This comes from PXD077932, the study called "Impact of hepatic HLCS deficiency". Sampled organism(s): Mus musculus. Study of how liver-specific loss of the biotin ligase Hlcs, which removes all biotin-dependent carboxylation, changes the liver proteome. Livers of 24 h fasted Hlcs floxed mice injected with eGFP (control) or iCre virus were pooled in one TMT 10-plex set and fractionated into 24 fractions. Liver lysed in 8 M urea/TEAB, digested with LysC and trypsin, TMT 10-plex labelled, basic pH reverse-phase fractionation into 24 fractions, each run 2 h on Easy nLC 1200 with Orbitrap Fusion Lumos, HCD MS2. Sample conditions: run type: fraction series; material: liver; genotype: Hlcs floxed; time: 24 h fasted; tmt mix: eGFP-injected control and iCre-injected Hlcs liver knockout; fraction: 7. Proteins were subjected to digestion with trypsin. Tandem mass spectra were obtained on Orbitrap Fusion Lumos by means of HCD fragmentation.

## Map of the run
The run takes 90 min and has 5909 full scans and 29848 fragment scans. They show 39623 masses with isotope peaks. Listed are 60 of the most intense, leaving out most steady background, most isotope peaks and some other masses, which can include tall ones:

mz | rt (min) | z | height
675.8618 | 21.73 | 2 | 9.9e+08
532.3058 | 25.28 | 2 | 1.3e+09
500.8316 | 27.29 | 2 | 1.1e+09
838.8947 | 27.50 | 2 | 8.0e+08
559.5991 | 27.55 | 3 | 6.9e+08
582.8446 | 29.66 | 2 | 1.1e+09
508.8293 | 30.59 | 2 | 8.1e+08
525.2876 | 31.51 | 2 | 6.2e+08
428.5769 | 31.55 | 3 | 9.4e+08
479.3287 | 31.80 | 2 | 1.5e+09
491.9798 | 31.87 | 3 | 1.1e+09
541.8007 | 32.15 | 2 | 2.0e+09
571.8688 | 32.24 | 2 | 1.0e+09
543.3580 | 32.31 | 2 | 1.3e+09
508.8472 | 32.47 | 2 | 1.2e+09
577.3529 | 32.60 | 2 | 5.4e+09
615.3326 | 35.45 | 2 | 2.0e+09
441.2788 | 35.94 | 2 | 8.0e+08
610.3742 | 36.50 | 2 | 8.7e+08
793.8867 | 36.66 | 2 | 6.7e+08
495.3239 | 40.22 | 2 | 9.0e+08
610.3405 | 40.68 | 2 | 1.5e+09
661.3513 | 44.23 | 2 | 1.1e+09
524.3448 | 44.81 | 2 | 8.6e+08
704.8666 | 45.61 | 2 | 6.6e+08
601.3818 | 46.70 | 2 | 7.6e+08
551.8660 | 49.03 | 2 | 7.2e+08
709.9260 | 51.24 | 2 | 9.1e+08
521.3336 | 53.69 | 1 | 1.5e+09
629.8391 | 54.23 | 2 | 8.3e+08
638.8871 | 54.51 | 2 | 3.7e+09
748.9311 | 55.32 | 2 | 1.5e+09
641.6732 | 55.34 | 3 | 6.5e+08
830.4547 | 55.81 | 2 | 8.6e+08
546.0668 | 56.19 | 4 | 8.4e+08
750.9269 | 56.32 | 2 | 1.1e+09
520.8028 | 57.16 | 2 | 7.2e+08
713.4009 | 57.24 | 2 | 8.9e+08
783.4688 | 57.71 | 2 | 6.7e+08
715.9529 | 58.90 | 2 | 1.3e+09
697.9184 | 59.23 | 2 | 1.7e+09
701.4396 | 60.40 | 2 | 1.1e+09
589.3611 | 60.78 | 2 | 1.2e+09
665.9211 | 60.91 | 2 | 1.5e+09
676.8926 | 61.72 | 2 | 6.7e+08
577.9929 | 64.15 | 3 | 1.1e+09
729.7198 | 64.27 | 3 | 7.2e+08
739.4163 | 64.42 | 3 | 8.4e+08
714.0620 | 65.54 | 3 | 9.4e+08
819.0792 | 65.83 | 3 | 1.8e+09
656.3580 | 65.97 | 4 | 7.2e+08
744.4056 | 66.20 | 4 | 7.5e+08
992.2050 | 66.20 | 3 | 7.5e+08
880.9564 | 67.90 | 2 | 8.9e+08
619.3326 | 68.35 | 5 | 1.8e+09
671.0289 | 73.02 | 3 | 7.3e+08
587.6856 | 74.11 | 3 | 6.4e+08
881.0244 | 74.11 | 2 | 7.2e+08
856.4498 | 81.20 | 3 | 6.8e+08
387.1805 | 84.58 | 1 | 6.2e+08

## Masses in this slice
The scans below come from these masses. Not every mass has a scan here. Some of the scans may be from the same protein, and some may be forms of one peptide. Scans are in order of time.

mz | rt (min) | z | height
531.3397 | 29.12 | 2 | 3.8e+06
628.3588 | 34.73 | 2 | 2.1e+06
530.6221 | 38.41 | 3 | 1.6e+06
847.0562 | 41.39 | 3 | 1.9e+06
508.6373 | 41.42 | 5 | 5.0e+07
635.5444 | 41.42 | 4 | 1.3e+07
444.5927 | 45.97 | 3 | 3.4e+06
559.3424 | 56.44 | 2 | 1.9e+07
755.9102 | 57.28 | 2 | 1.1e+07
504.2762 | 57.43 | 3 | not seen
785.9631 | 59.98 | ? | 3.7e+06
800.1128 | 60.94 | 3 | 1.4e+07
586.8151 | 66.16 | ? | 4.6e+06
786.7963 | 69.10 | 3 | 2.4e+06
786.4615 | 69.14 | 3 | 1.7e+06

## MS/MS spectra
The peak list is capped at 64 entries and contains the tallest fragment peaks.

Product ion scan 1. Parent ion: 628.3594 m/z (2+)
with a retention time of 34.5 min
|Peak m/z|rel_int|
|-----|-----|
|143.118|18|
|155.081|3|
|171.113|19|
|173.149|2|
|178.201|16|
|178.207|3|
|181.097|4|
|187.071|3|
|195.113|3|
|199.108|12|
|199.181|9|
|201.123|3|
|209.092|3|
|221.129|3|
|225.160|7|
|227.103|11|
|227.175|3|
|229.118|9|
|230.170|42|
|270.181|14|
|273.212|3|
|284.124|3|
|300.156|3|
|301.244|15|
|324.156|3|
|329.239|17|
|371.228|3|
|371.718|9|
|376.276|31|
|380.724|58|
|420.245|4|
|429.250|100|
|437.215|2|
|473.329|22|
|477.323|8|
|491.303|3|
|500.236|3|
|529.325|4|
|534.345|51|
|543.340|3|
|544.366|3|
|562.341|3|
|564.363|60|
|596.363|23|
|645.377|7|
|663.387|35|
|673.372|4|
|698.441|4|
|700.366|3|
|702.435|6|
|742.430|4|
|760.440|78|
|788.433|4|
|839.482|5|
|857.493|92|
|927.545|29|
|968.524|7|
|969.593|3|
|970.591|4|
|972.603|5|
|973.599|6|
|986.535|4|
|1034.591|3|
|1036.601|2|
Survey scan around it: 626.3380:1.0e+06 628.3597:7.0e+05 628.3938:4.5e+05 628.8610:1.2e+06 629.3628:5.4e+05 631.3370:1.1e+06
Match: GIVEPPEGTK(tmt) [0.99]
Source protein: Cytidine monophosphate-N-acetylneuraminic acid hydroxylase (Cmah, Q61419)
Fragment ions:
a2	143.118
b2	171.113
int EG	187.071
int PP	195.113
int EP-CO	199.108
int VE-CO	201.123
int EP-H2O	209.092
int EP	227.103
int VE	229.118
intact tag	230.170
b3	270.181
int PEG	284.124
int EPP	324.156
y5-H2O²⁺	371.718
y1	376.276
y5²⁺	380.724
y6-H2O²⁺	420.245
y6²⁺	429.250
y2	477.323
y3	534.345
y4-H2O	645.377
y4	663.387
y5-H2O	742.430
y5	760.440
y6-H2O	839.482
y6	857.493
y7-H2O	968.524
y7	986.535

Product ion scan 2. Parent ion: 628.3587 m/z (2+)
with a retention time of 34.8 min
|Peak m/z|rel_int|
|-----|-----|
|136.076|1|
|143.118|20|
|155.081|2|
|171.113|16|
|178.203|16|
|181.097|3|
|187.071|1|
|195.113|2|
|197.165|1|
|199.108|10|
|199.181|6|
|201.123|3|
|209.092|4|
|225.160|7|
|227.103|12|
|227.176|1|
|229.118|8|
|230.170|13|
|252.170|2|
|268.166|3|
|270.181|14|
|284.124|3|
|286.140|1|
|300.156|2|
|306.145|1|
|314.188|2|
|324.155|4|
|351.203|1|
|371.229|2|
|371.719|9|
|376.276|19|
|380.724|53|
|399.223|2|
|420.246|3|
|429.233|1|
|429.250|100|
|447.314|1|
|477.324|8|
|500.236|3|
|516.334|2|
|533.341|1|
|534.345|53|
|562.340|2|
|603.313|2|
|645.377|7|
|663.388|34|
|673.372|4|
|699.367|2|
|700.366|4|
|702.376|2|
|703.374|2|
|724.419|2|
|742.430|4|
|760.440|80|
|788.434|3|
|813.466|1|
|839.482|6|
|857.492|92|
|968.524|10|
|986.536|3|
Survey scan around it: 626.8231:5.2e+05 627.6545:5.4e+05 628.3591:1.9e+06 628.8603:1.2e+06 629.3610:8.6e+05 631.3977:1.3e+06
The same precursor as scan 1 and at about the same time. Recurring here: that scan's y2, y3, y4, y5, y5²⁺, y6, y6²⁺ and y7.
Match: GIVEPPEGTK(tmt) [0.99]
Source protein: Cytidine monophosphate-N-acetylneuraminic acid hydroxylase (Cmah, Q61419)
Fragment ions:
a2	143.118
b2	171.113
int EG	187.071
int PP	195.113
int EP-CO	199.108
int VE-CO	201.123
int EP-H2O	209.092
int EP	227.103
int VE	229.118
intact tag	230.170
b3-H2O	252.170
b3	270.181
int PEG	284.124
int EPP-H2O	306.145
int EPP	324.155
a4	371.229
y5-H2O²⁺	371.719
y1	376.276
y5²⁺	380.724
b4	399.223
y6-H2O²⁺	420.246
y6²⁺	429.250
y2	477.324
y3-H2O	516.334
y3	534.345
y4-H2O	645.377
y4	663.388
y5-H2O	742.430
y5	760.440
y6-H2O	839.482
y6	857.492
y7-H2O	968.524
y7	986.536

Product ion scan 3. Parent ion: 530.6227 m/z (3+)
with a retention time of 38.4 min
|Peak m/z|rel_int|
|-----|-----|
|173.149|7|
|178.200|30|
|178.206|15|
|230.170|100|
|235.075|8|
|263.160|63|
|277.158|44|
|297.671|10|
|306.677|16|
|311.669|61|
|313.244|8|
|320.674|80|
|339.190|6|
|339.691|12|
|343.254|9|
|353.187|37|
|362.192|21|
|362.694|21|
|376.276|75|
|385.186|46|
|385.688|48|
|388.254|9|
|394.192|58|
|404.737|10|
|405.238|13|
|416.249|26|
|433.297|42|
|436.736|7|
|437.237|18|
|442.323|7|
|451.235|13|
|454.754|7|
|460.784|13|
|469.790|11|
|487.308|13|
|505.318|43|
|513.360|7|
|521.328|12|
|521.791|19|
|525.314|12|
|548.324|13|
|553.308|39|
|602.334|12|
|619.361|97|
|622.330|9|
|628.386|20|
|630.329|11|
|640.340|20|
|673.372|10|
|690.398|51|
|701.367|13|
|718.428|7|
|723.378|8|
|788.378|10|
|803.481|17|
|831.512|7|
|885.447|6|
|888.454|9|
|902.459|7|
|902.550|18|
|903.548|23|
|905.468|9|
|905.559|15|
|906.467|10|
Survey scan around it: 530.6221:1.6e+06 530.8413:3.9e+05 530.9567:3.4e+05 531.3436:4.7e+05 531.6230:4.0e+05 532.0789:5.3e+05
Match: (tmt)-WHSM(ox)LANEK(tmt) [0.99]
Source protein: SPRY domain-containing protein 4 (Spryd4, Q91WK1)
Fragment ions:
intact tag	230.170
int SM(ox)	235.075
b2²⁺	277.158
b3-H2O²⁺	311.669
b3²⁺	320.674
y1	376.276
b4-H2O²⁺	385.186
a1	388.254
b4²⁺	394.192
b1	416.249
y2-H2O	487.308
y2	505.318
a2	525.314
b2	553.308
y3-NH3	602.334
y3	619.361
b3-H2O	622.330
b3	640.340
y4-NH3	673.372
y4	690.398
b4-CH4SO	723.378
y5	803.481

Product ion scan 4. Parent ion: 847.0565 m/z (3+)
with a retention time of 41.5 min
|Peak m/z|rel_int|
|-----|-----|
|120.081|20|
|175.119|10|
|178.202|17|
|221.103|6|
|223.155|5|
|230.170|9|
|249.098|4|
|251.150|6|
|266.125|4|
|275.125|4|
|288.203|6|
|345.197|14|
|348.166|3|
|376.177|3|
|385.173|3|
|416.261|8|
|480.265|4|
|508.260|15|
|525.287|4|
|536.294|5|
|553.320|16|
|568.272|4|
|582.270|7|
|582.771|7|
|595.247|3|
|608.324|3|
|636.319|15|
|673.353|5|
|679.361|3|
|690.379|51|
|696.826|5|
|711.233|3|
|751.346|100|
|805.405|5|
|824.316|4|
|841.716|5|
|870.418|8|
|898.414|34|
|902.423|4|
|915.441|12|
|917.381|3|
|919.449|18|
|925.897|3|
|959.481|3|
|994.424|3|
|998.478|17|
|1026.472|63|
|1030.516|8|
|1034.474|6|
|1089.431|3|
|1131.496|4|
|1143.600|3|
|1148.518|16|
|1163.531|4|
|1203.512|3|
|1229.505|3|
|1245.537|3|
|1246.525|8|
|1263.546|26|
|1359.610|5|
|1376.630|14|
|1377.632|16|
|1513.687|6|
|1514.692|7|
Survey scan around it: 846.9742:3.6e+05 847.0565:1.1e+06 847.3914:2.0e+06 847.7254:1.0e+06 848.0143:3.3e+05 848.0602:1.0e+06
Match: (tmt)-DYQDFQHLDNDNDHHQLR [0.99]
Source protein: Asialoglycoprotein receptor 1 (Asgr1, P34927)
Fragment ions:
imm(F)	120.081
y1	175.119
int HL-CO	223.155
intact tag	230.170
int HL	251.150
int QH	266.125
int HH	275.125
y2	288.203
b1	345.197
y3	416.261
a2	480.265
b2	508.260
y4-NH3	536.294
y4	553.320
b7²⁺	582.270
b7²⁺+i	582.771
a3	608.324
b3	636.319
y5-NH3	673.353
y5	690.379
b4	751.346
y6	805.405
a5	870.418
b5	898.414
y7-NH3	902.423
y7	919.449
a6	998.478
b6	1026.472
y8	1034.474
y9-NH3	1131.496
y9	1148.518
b7	1163.531
y10-H2O	1245.537
y10-NH3	1246.525
y10	1263.546
y11-NH3	1359.610
y11	1376.630
y11+i	1377.632
y12	1513.687
y12+i	1514.692

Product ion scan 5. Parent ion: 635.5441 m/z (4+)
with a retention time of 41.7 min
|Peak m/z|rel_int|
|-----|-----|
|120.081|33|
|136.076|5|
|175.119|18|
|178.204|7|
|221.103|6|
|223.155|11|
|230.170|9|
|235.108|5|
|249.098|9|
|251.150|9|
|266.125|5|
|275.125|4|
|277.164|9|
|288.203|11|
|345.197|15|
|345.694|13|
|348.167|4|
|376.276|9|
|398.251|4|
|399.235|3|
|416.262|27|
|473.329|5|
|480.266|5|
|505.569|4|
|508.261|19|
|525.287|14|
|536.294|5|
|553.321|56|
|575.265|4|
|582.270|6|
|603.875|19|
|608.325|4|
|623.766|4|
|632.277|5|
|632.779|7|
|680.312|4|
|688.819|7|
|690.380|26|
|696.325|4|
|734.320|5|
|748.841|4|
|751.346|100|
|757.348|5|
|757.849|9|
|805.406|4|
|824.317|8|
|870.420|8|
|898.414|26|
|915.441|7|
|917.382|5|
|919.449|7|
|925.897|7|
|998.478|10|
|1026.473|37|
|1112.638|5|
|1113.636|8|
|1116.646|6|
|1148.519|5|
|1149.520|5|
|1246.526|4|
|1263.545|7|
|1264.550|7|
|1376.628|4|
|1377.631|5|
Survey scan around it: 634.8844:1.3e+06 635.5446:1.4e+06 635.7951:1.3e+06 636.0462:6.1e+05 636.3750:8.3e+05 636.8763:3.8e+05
The same neutral mass as scan 4, in a different charge state and at about the same time. Recurring here: that scan's y3, y4, y5, y6, y7, y9, y10 and y11.
Match: (tmt)-DYQDFQHLDNDNDHHQLR [0.99]
Source protein: Asialoglycoprotein receptor 1 (Asgr1, P34927)
Fragment ions:
imm(F)	120.081
imm(Y)	136.076
y1	175.119
int HL-CO	223.155
intact tag	230.170
int HL	251.150
int QH	266.125
int HH	275.125
y4²⁺	277.164
y2	288.203
b1	345.197
y5²⁺	345.694
y3-H2O	398.251
y3-NH3	399.235
y3	416.262
a2	480.266
b2	508.261
y4-NH3	536.294
y4	553.321
b7²⁺	582.270
a3	608.325
y10-NH3²⁺	623.766
y10²⁺	632.277
y10²⁺+i	632.779
y11-NH3²⁺	680.312
y11²⁺	688.819
y5	690.380
b9²⁺	696.325
b4-NH3	734.320
y12-NH3²⁺	748.841
b4	751.346
y12²⁺	757.348
y12²⁺+i	757.849
y6	805.406
a5	870.420
b5	898.414
y7	919.449
a6	998.478
b6	1026.473
y9	1148.519
y9+i	1149.520
y10-NH3	1246.526
y10	1263.545
y10+i	1264.550
y11	1376.628
y11+i	1377.631

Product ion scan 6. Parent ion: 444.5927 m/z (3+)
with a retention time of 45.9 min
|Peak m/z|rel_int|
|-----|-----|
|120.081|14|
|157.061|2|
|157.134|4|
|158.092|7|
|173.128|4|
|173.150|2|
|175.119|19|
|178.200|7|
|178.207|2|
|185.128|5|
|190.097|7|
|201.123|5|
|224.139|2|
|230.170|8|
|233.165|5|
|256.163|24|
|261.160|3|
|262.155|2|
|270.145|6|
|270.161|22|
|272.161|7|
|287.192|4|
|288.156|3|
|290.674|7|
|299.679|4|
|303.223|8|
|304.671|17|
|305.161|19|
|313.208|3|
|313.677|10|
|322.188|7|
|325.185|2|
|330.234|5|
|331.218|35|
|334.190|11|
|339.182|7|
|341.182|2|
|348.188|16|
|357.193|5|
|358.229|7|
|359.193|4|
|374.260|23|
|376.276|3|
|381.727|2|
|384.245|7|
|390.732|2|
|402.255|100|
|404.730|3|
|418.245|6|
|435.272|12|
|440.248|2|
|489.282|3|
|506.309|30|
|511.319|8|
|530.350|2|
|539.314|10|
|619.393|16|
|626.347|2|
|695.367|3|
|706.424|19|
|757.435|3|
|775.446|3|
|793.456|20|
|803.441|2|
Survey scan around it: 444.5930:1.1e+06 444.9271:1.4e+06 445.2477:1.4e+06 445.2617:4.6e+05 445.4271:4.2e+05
Match: (tmt)-TAHSSLALFR [0.99]
Source protein: SPRY domain-containing protein 4 (Spryd4, Q91WK1)
Fragment ions:
imm(F)	120.081
int LA-CO	157.134
y1-NH3	158.092
int SL-CO	173.128
y1	175.119
int LA	185.128
int SL	201.123
intact tag	230.170
int LF-CO	233.165
int LF	261.160
int SSL-H2O	270.145
b3²⁺	270.161
int SLA	272.161
int SSL	288.156
a1	303.223
b4-H2O²⁺	304.671
y2-NH3	305.161
b4²⁺	313.677
y2	322.188
b1	331.218
b5-H2O²⁺	348.188
b5²⁺	357.193
int SSLA	359.193
a2	374.260
b2-H2O	384.245
b2	402.255
b6-H2O²⁺	404.730
y3-NH3	418.245
y3	435.272
b7-H2O²⁺	440.248
y4-NH3	489.282
y4	506.309
a3	511.319
b3	539.314
y5	619.393
b4	626.347
b5-H2O	695.367
y6	706.424
y7-H2O	775.446
y7	793.456

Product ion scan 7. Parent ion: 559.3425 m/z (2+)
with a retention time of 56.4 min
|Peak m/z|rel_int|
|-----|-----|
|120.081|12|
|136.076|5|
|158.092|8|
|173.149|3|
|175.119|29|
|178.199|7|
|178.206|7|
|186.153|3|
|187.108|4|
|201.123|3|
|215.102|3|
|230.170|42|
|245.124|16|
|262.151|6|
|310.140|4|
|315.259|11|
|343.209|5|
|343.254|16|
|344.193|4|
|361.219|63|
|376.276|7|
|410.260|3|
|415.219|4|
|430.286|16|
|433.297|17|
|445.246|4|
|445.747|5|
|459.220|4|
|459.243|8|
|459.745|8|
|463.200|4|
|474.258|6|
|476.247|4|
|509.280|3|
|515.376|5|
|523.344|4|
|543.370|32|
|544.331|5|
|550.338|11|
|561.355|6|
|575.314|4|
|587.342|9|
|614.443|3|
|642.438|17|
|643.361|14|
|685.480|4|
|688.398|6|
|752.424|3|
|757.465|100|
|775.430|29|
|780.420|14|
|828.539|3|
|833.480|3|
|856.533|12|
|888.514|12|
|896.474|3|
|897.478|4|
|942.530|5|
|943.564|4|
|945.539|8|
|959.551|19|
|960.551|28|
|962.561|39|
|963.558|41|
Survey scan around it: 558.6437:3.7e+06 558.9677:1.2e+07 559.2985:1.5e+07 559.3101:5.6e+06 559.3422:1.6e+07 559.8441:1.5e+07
Match: (tmt)-LSLVDVSR [0.99]
Source protein: SPRY domain-containing protein 4 (Spryd4, Q91WK1)
Fragment ions:
y1-NH3	158.092
y1	175.119
int VS	187.108
int SL	201.123
int VD	215.102
intact tag	230.170
y2-NH3	245.124
y2	262.151
a1	315.259
y3-H2O	343.209
b1	343.254
y3-NH3	344.193
y3	361.219
int SLVD	415.219
b2	430.286
y4-NH3	459.220
y4	476.247
a3	515.376
b3	543.370
precursor-H2O²⁺	550.338
y5	575.314
a4	614.443
b4	642.438
y6	688.398
b5	757.465
y7	775.430
a6	828.539
b6	856.533
b7	943.564

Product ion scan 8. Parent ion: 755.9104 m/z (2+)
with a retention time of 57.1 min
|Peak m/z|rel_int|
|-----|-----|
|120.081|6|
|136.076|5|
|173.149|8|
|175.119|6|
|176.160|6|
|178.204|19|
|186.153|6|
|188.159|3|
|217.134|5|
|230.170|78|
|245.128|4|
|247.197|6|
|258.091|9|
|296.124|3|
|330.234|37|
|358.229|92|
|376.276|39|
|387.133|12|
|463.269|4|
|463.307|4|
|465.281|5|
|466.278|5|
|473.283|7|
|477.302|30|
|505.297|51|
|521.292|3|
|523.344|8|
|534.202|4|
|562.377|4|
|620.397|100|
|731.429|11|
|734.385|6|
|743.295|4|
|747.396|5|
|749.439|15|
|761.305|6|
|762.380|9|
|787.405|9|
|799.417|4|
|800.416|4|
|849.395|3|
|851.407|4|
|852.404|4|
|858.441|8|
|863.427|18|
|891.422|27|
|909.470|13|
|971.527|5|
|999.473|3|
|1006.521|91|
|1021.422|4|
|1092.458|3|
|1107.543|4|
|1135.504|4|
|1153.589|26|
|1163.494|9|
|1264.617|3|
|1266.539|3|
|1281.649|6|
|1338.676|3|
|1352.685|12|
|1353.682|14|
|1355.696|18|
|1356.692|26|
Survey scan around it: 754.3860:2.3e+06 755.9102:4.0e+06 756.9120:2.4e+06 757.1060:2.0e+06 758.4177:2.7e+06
Match: (tmt)-QFPC(cam)EPFK(tmt) [0.99]
Source protein: Aspartate--tRNA ligase, cytoplasmic (Dars1, Q922B2)
Fragment ions:
imm(F)	120.081
int FP-CO	217.134
intact tag	230.170
int FP	245.128
int PC(cam)	258.091
a1	330.234
b1	358.229
y1	376.276
int PC(cam)E	387.133
a2	477.302
b2	505.297
y2	523.344
int FPC(cam)E	534.202
y3	620.397
y4-H2O	731.429
a4	734.385
precursor-NH3²⁺	747.396
y4	749.439
b4	762.380
a5	863.427
b5	891.422
y5	909.470
y6	1006.521
y7	1153.589

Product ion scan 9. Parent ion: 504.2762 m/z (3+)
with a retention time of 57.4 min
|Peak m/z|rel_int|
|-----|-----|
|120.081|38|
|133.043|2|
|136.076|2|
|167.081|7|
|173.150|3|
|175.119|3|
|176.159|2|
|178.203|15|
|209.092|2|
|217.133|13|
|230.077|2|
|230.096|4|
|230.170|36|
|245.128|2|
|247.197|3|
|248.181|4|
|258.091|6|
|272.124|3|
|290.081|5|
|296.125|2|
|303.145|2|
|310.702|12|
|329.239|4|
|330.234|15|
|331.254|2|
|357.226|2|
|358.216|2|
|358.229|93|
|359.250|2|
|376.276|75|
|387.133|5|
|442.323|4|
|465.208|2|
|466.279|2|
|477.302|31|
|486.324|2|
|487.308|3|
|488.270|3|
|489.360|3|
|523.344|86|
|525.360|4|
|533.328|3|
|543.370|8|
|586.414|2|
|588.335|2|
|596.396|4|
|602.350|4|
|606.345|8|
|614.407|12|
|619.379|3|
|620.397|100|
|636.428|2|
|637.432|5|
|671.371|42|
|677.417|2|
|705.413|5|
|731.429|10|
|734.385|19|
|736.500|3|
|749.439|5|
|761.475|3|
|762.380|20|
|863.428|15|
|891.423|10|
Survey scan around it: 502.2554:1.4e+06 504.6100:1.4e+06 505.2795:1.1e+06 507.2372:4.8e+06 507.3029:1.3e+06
The same neutral mass as scan 8, in a different charge state and at about the same time. Shared peaks include that scan's b1, b4, b5, y1, y2, y3 and y4.
Match: (tmt)-QFPC(cam)EPFK(tmt) [0.99]
Source protein: Aspartate--tRNA ligase, cytoplasmic (Dars1, Q922B2)
Fragment ions:
imm(F)	120.081
imm(C(cam))	133.043
int FP-CO	217.133
int PC(cam)-CO	230.096
intact tag	230.170
int FP	245.128
int PC(cam)	258.091
int C(cam)E	290.081
y3²⁺	310.702
a1	330.234
b1	358.229
y1-NH3	359.250
y1	376.276
int PC(cam)E	387.133
a2	477.302
b2-NH3	488.270
y2	523.344
b3	602.350
y3	620.397
y4-H2O	731.429
a4	734.385
y4	749.439
b4	762.380
a5	863.428
b5	891.423

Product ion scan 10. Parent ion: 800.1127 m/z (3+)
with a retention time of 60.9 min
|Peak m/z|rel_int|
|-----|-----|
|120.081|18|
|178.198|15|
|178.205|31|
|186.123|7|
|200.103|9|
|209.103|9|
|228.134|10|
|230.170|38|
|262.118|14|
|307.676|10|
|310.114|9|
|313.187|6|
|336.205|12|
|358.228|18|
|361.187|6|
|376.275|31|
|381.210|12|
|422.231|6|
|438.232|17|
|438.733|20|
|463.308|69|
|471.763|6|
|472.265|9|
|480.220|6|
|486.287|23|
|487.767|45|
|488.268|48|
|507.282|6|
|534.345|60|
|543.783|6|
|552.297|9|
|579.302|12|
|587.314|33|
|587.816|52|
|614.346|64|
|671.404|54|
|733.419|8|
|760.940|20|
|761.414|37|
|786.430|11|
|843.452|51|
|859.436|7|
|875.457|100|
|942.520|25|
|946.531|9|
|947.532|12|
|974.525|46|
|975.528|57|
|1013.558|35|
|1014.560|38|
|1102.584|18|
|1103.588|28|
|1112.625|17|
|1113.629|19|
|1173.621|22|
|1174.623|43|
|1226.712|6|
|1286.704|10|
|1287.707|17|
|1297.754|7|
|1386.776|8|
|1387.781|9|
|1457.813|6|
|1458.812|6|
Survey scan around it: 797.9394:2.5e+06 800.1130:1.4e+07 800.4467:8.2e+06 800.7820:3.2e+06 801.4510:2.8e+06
Match: (tmt)-QQQFNVQALVAVGDHASK(tmt) [0.99]
Source protein: Aspartate--tRNA ligase, cytoplasmic (Dars1, Q922B2)
Fragment ions:
imm(F)	120.081
int QA	200.103
int HA	209.103
int VQ	228.134
intact tag	230.170
int FN	262.118
int GDH	310.114
int QAL	313.187
y4²⁺	336.205
b1	358.228
int FNV	361.187
y1	376.275
y6²⁺	422.231
y2	463.308
y7²⁺	471.763
b2	486.287
y8²⁺	507.282
y3	534.345
b3	614.346
y4	671.404
a4	733.419
b4	761.414
y5	786.430
y6	843.452
b5	875.457
y7	942.520
a6	946.531
b6	974.525
y8	1013.558
y8+i	1014.560
b7	1102.584
y9	1112.625
y9+i	1113.629
b8	1173.621
b9	1286.704

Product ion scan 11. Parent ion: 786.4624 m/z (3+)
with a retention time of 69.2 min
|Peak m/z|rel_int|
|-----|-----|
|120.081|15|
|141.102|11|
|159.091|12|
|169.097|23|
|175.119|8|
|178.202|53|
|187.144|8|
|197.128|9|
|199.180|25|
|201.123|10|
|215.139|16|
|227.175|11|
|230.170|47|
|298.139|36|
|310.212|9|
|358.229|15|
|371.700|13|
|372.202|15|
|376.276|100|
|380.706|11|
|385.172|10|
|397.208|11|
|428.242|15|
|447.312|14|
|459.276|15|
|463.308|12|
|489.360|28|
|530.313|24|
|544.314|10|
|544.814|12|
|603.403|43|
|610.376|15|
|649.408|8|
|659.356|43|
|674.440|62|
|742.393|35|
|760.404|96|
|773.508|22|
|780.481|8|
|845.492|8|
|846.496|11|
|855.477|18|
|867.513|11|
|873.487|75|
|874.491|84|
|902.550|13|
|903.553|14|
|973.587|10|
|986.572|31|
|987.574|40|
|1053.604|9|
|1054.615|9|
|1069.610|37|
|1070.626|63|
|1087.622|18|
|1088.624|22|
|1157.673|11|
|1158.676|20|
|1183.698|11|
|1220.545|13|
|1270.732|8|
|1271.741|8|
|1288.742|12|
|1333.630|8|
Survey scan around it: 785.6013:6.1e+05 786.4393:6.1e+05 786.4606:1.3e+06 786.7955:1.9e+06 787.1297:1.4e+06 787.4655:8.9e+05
Match: (tmt)-QTAETLLTLSPAEVANLK(tmt) [0.99]
Source protein: Cytidine monophosphate-N-acetylneuraminic acid hydroxylase (Cmah, Q61419)
Fragment ions:
int PA-CO	141.102
int PA	169.097
int TL-CO	187.144
int TL-H2O	197.128
int LL-CO	199.180
int LS	201.123
int TL	215.139
int LL	227.175
intact tag	230.170
int PAE	298.139
b1	358.229
y1	376.276
int SPAE	385.172
int PAEV	397.208
b2	459.276
y2	489.360
b3	530.313
y3	603.403
b4	659.356
y4	674.440
b5-H2O	742.393
b5	760.404
y5	773.508
a6	845.492
b6-H2O	855.477
b6	873.487
b6+i	874.491
y6	902.550
y6+i	903.553
y7	973.587
b7	986.572
y8-NH3	1053.604
y8-NH3+i	1054.615
b8-H2O	1069.610
b8	1087.622
b8+i	1088.624
y9	1157.673

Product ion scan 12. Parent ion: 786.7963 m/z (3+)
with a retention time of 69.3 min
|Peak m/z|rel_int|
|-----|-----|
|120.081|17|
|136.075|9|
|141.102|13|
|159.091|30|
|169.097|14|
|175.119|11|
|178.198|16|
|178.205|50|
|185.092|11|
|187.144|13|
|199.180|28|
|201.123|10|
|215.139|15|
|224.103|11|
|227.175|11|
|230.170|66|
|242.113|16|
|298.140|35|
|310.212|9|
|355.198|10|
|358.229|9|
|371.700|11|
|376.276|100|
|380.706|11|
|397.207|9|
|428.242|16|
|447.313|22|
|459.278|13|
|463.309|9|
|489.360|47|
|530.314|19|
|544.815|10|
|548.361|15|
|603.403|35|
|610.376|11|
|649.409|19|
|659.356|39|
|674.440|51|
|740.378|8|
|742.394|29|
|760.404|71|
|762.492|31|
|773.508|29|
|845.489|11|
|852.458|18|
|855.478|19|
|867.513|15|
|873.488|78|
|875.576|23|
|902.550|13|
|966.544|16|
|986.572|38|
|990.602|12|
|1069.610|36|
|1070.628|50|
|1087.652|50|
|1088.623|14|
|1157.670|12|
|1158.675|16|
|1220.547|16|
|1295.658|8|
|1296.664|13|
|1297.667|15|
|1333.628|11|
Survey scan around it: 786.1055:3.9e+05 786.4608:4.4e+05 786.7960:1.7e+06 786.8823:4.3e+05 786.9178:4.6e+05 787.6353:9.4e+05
Match: (tmt)-QTAETLLTLSPAEVANLK(tmt) selected as M+1 [0.99]
Source protein: Cytidine monophosphate-N-acetylneuraminic acid hydroxylase (Cmah, Q61419)
Fragment ions:
int PA-CO	141.102
int PA	169.097
int SP	185.092
int TL-CO	187.144
int LL-CO	199.180
int LS	201.123
int TL	215.139
int LL	227.175
intact tag	230.170
int PAE	298.140
b1	358.229
y1	376.276
int PAEV	397.207
b2	459.278
y2	489.360
b3	530.314
y3	603.403
b4	659.356
y4	674.440
b5-H2O	742.394
b5	760.404
y5	773.508
a6	845.489
b6-H2O	855.478
b6	873.488
y6	902.550
b7	986.572
b8-H2O	1069.610
y9	1157.670
y9+i	1158.675

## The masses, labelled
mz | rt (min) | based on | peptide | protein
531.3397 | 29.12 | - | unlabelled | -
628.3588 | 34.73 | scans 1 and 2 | GIVEPPEGTK(tmt) | Cmah
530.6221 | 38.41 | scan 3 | (tmt)-WHSM(ox)LANEK(tmt) | Spryd4
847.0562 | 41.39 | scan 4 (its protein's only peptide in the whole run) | (tmt)-DYQDFQHLDNDNDHHQLR | Asgr1 (rests on one peptide)
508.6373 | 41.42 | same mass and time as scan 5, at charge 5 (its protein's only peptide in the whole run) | (tmt)-DYQDFQHLDNDNDHHQLR | Asgr1 (rests on one peptide)
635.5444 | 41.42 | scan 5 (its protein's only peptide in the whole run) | (tmt)-DYQDFQHLDNDNDHHQLR | Asgr1 (rests on one peptide)
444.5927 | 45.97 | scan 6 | (tmt)-TAHSSLALFR | Spryd4
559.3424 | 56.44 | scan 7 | (tmt)-LSLVDVSR | Spryd4
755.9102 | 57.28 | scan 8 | (tmt)-QFPC(cam)EPFK(tmt) | Dars1
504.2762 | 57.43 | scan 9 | (tmt)-QFPC(cam)EPFK(tmt) | Dars1
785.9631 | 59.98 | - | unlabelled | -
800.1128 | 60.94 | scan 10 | (tmt)-QQQFNVQALVAVGDHASK(tmt) | Dars1
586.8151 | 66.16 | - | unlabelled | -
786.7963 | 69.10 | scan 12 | (tmt)-QTAETLLTLSPAEVANLK(tmt) selected as M+1 | Cmah
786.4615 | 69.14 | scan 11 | (tmt)-QTAETLLTLSPAEVANLK(tmt) | Cmah

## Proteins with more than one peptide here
- Scans 1, 2, 11 and 12: 2 peptides of Cytidine monophosphate-N-acetylneuraminic acid hydroxylase (Cmah, Q61419). These scans cover residues 6-23 and 419-428 of its 577 residues.
- Scans 3, 6 and 7: 3 peptides of SPRY domain-containing protein 4 (Spryd4, Q91WK1). These scans cover residues 38-47, 131-139 and 162-169 of its 207 residues.
- Scans 8, 9 and 10: 2 peptides of Aspartate--tRNA ligase, cytoplasmic (Dars1, Q922B2). These scans cover residues 82-99 and 331-338 of its 501 residues.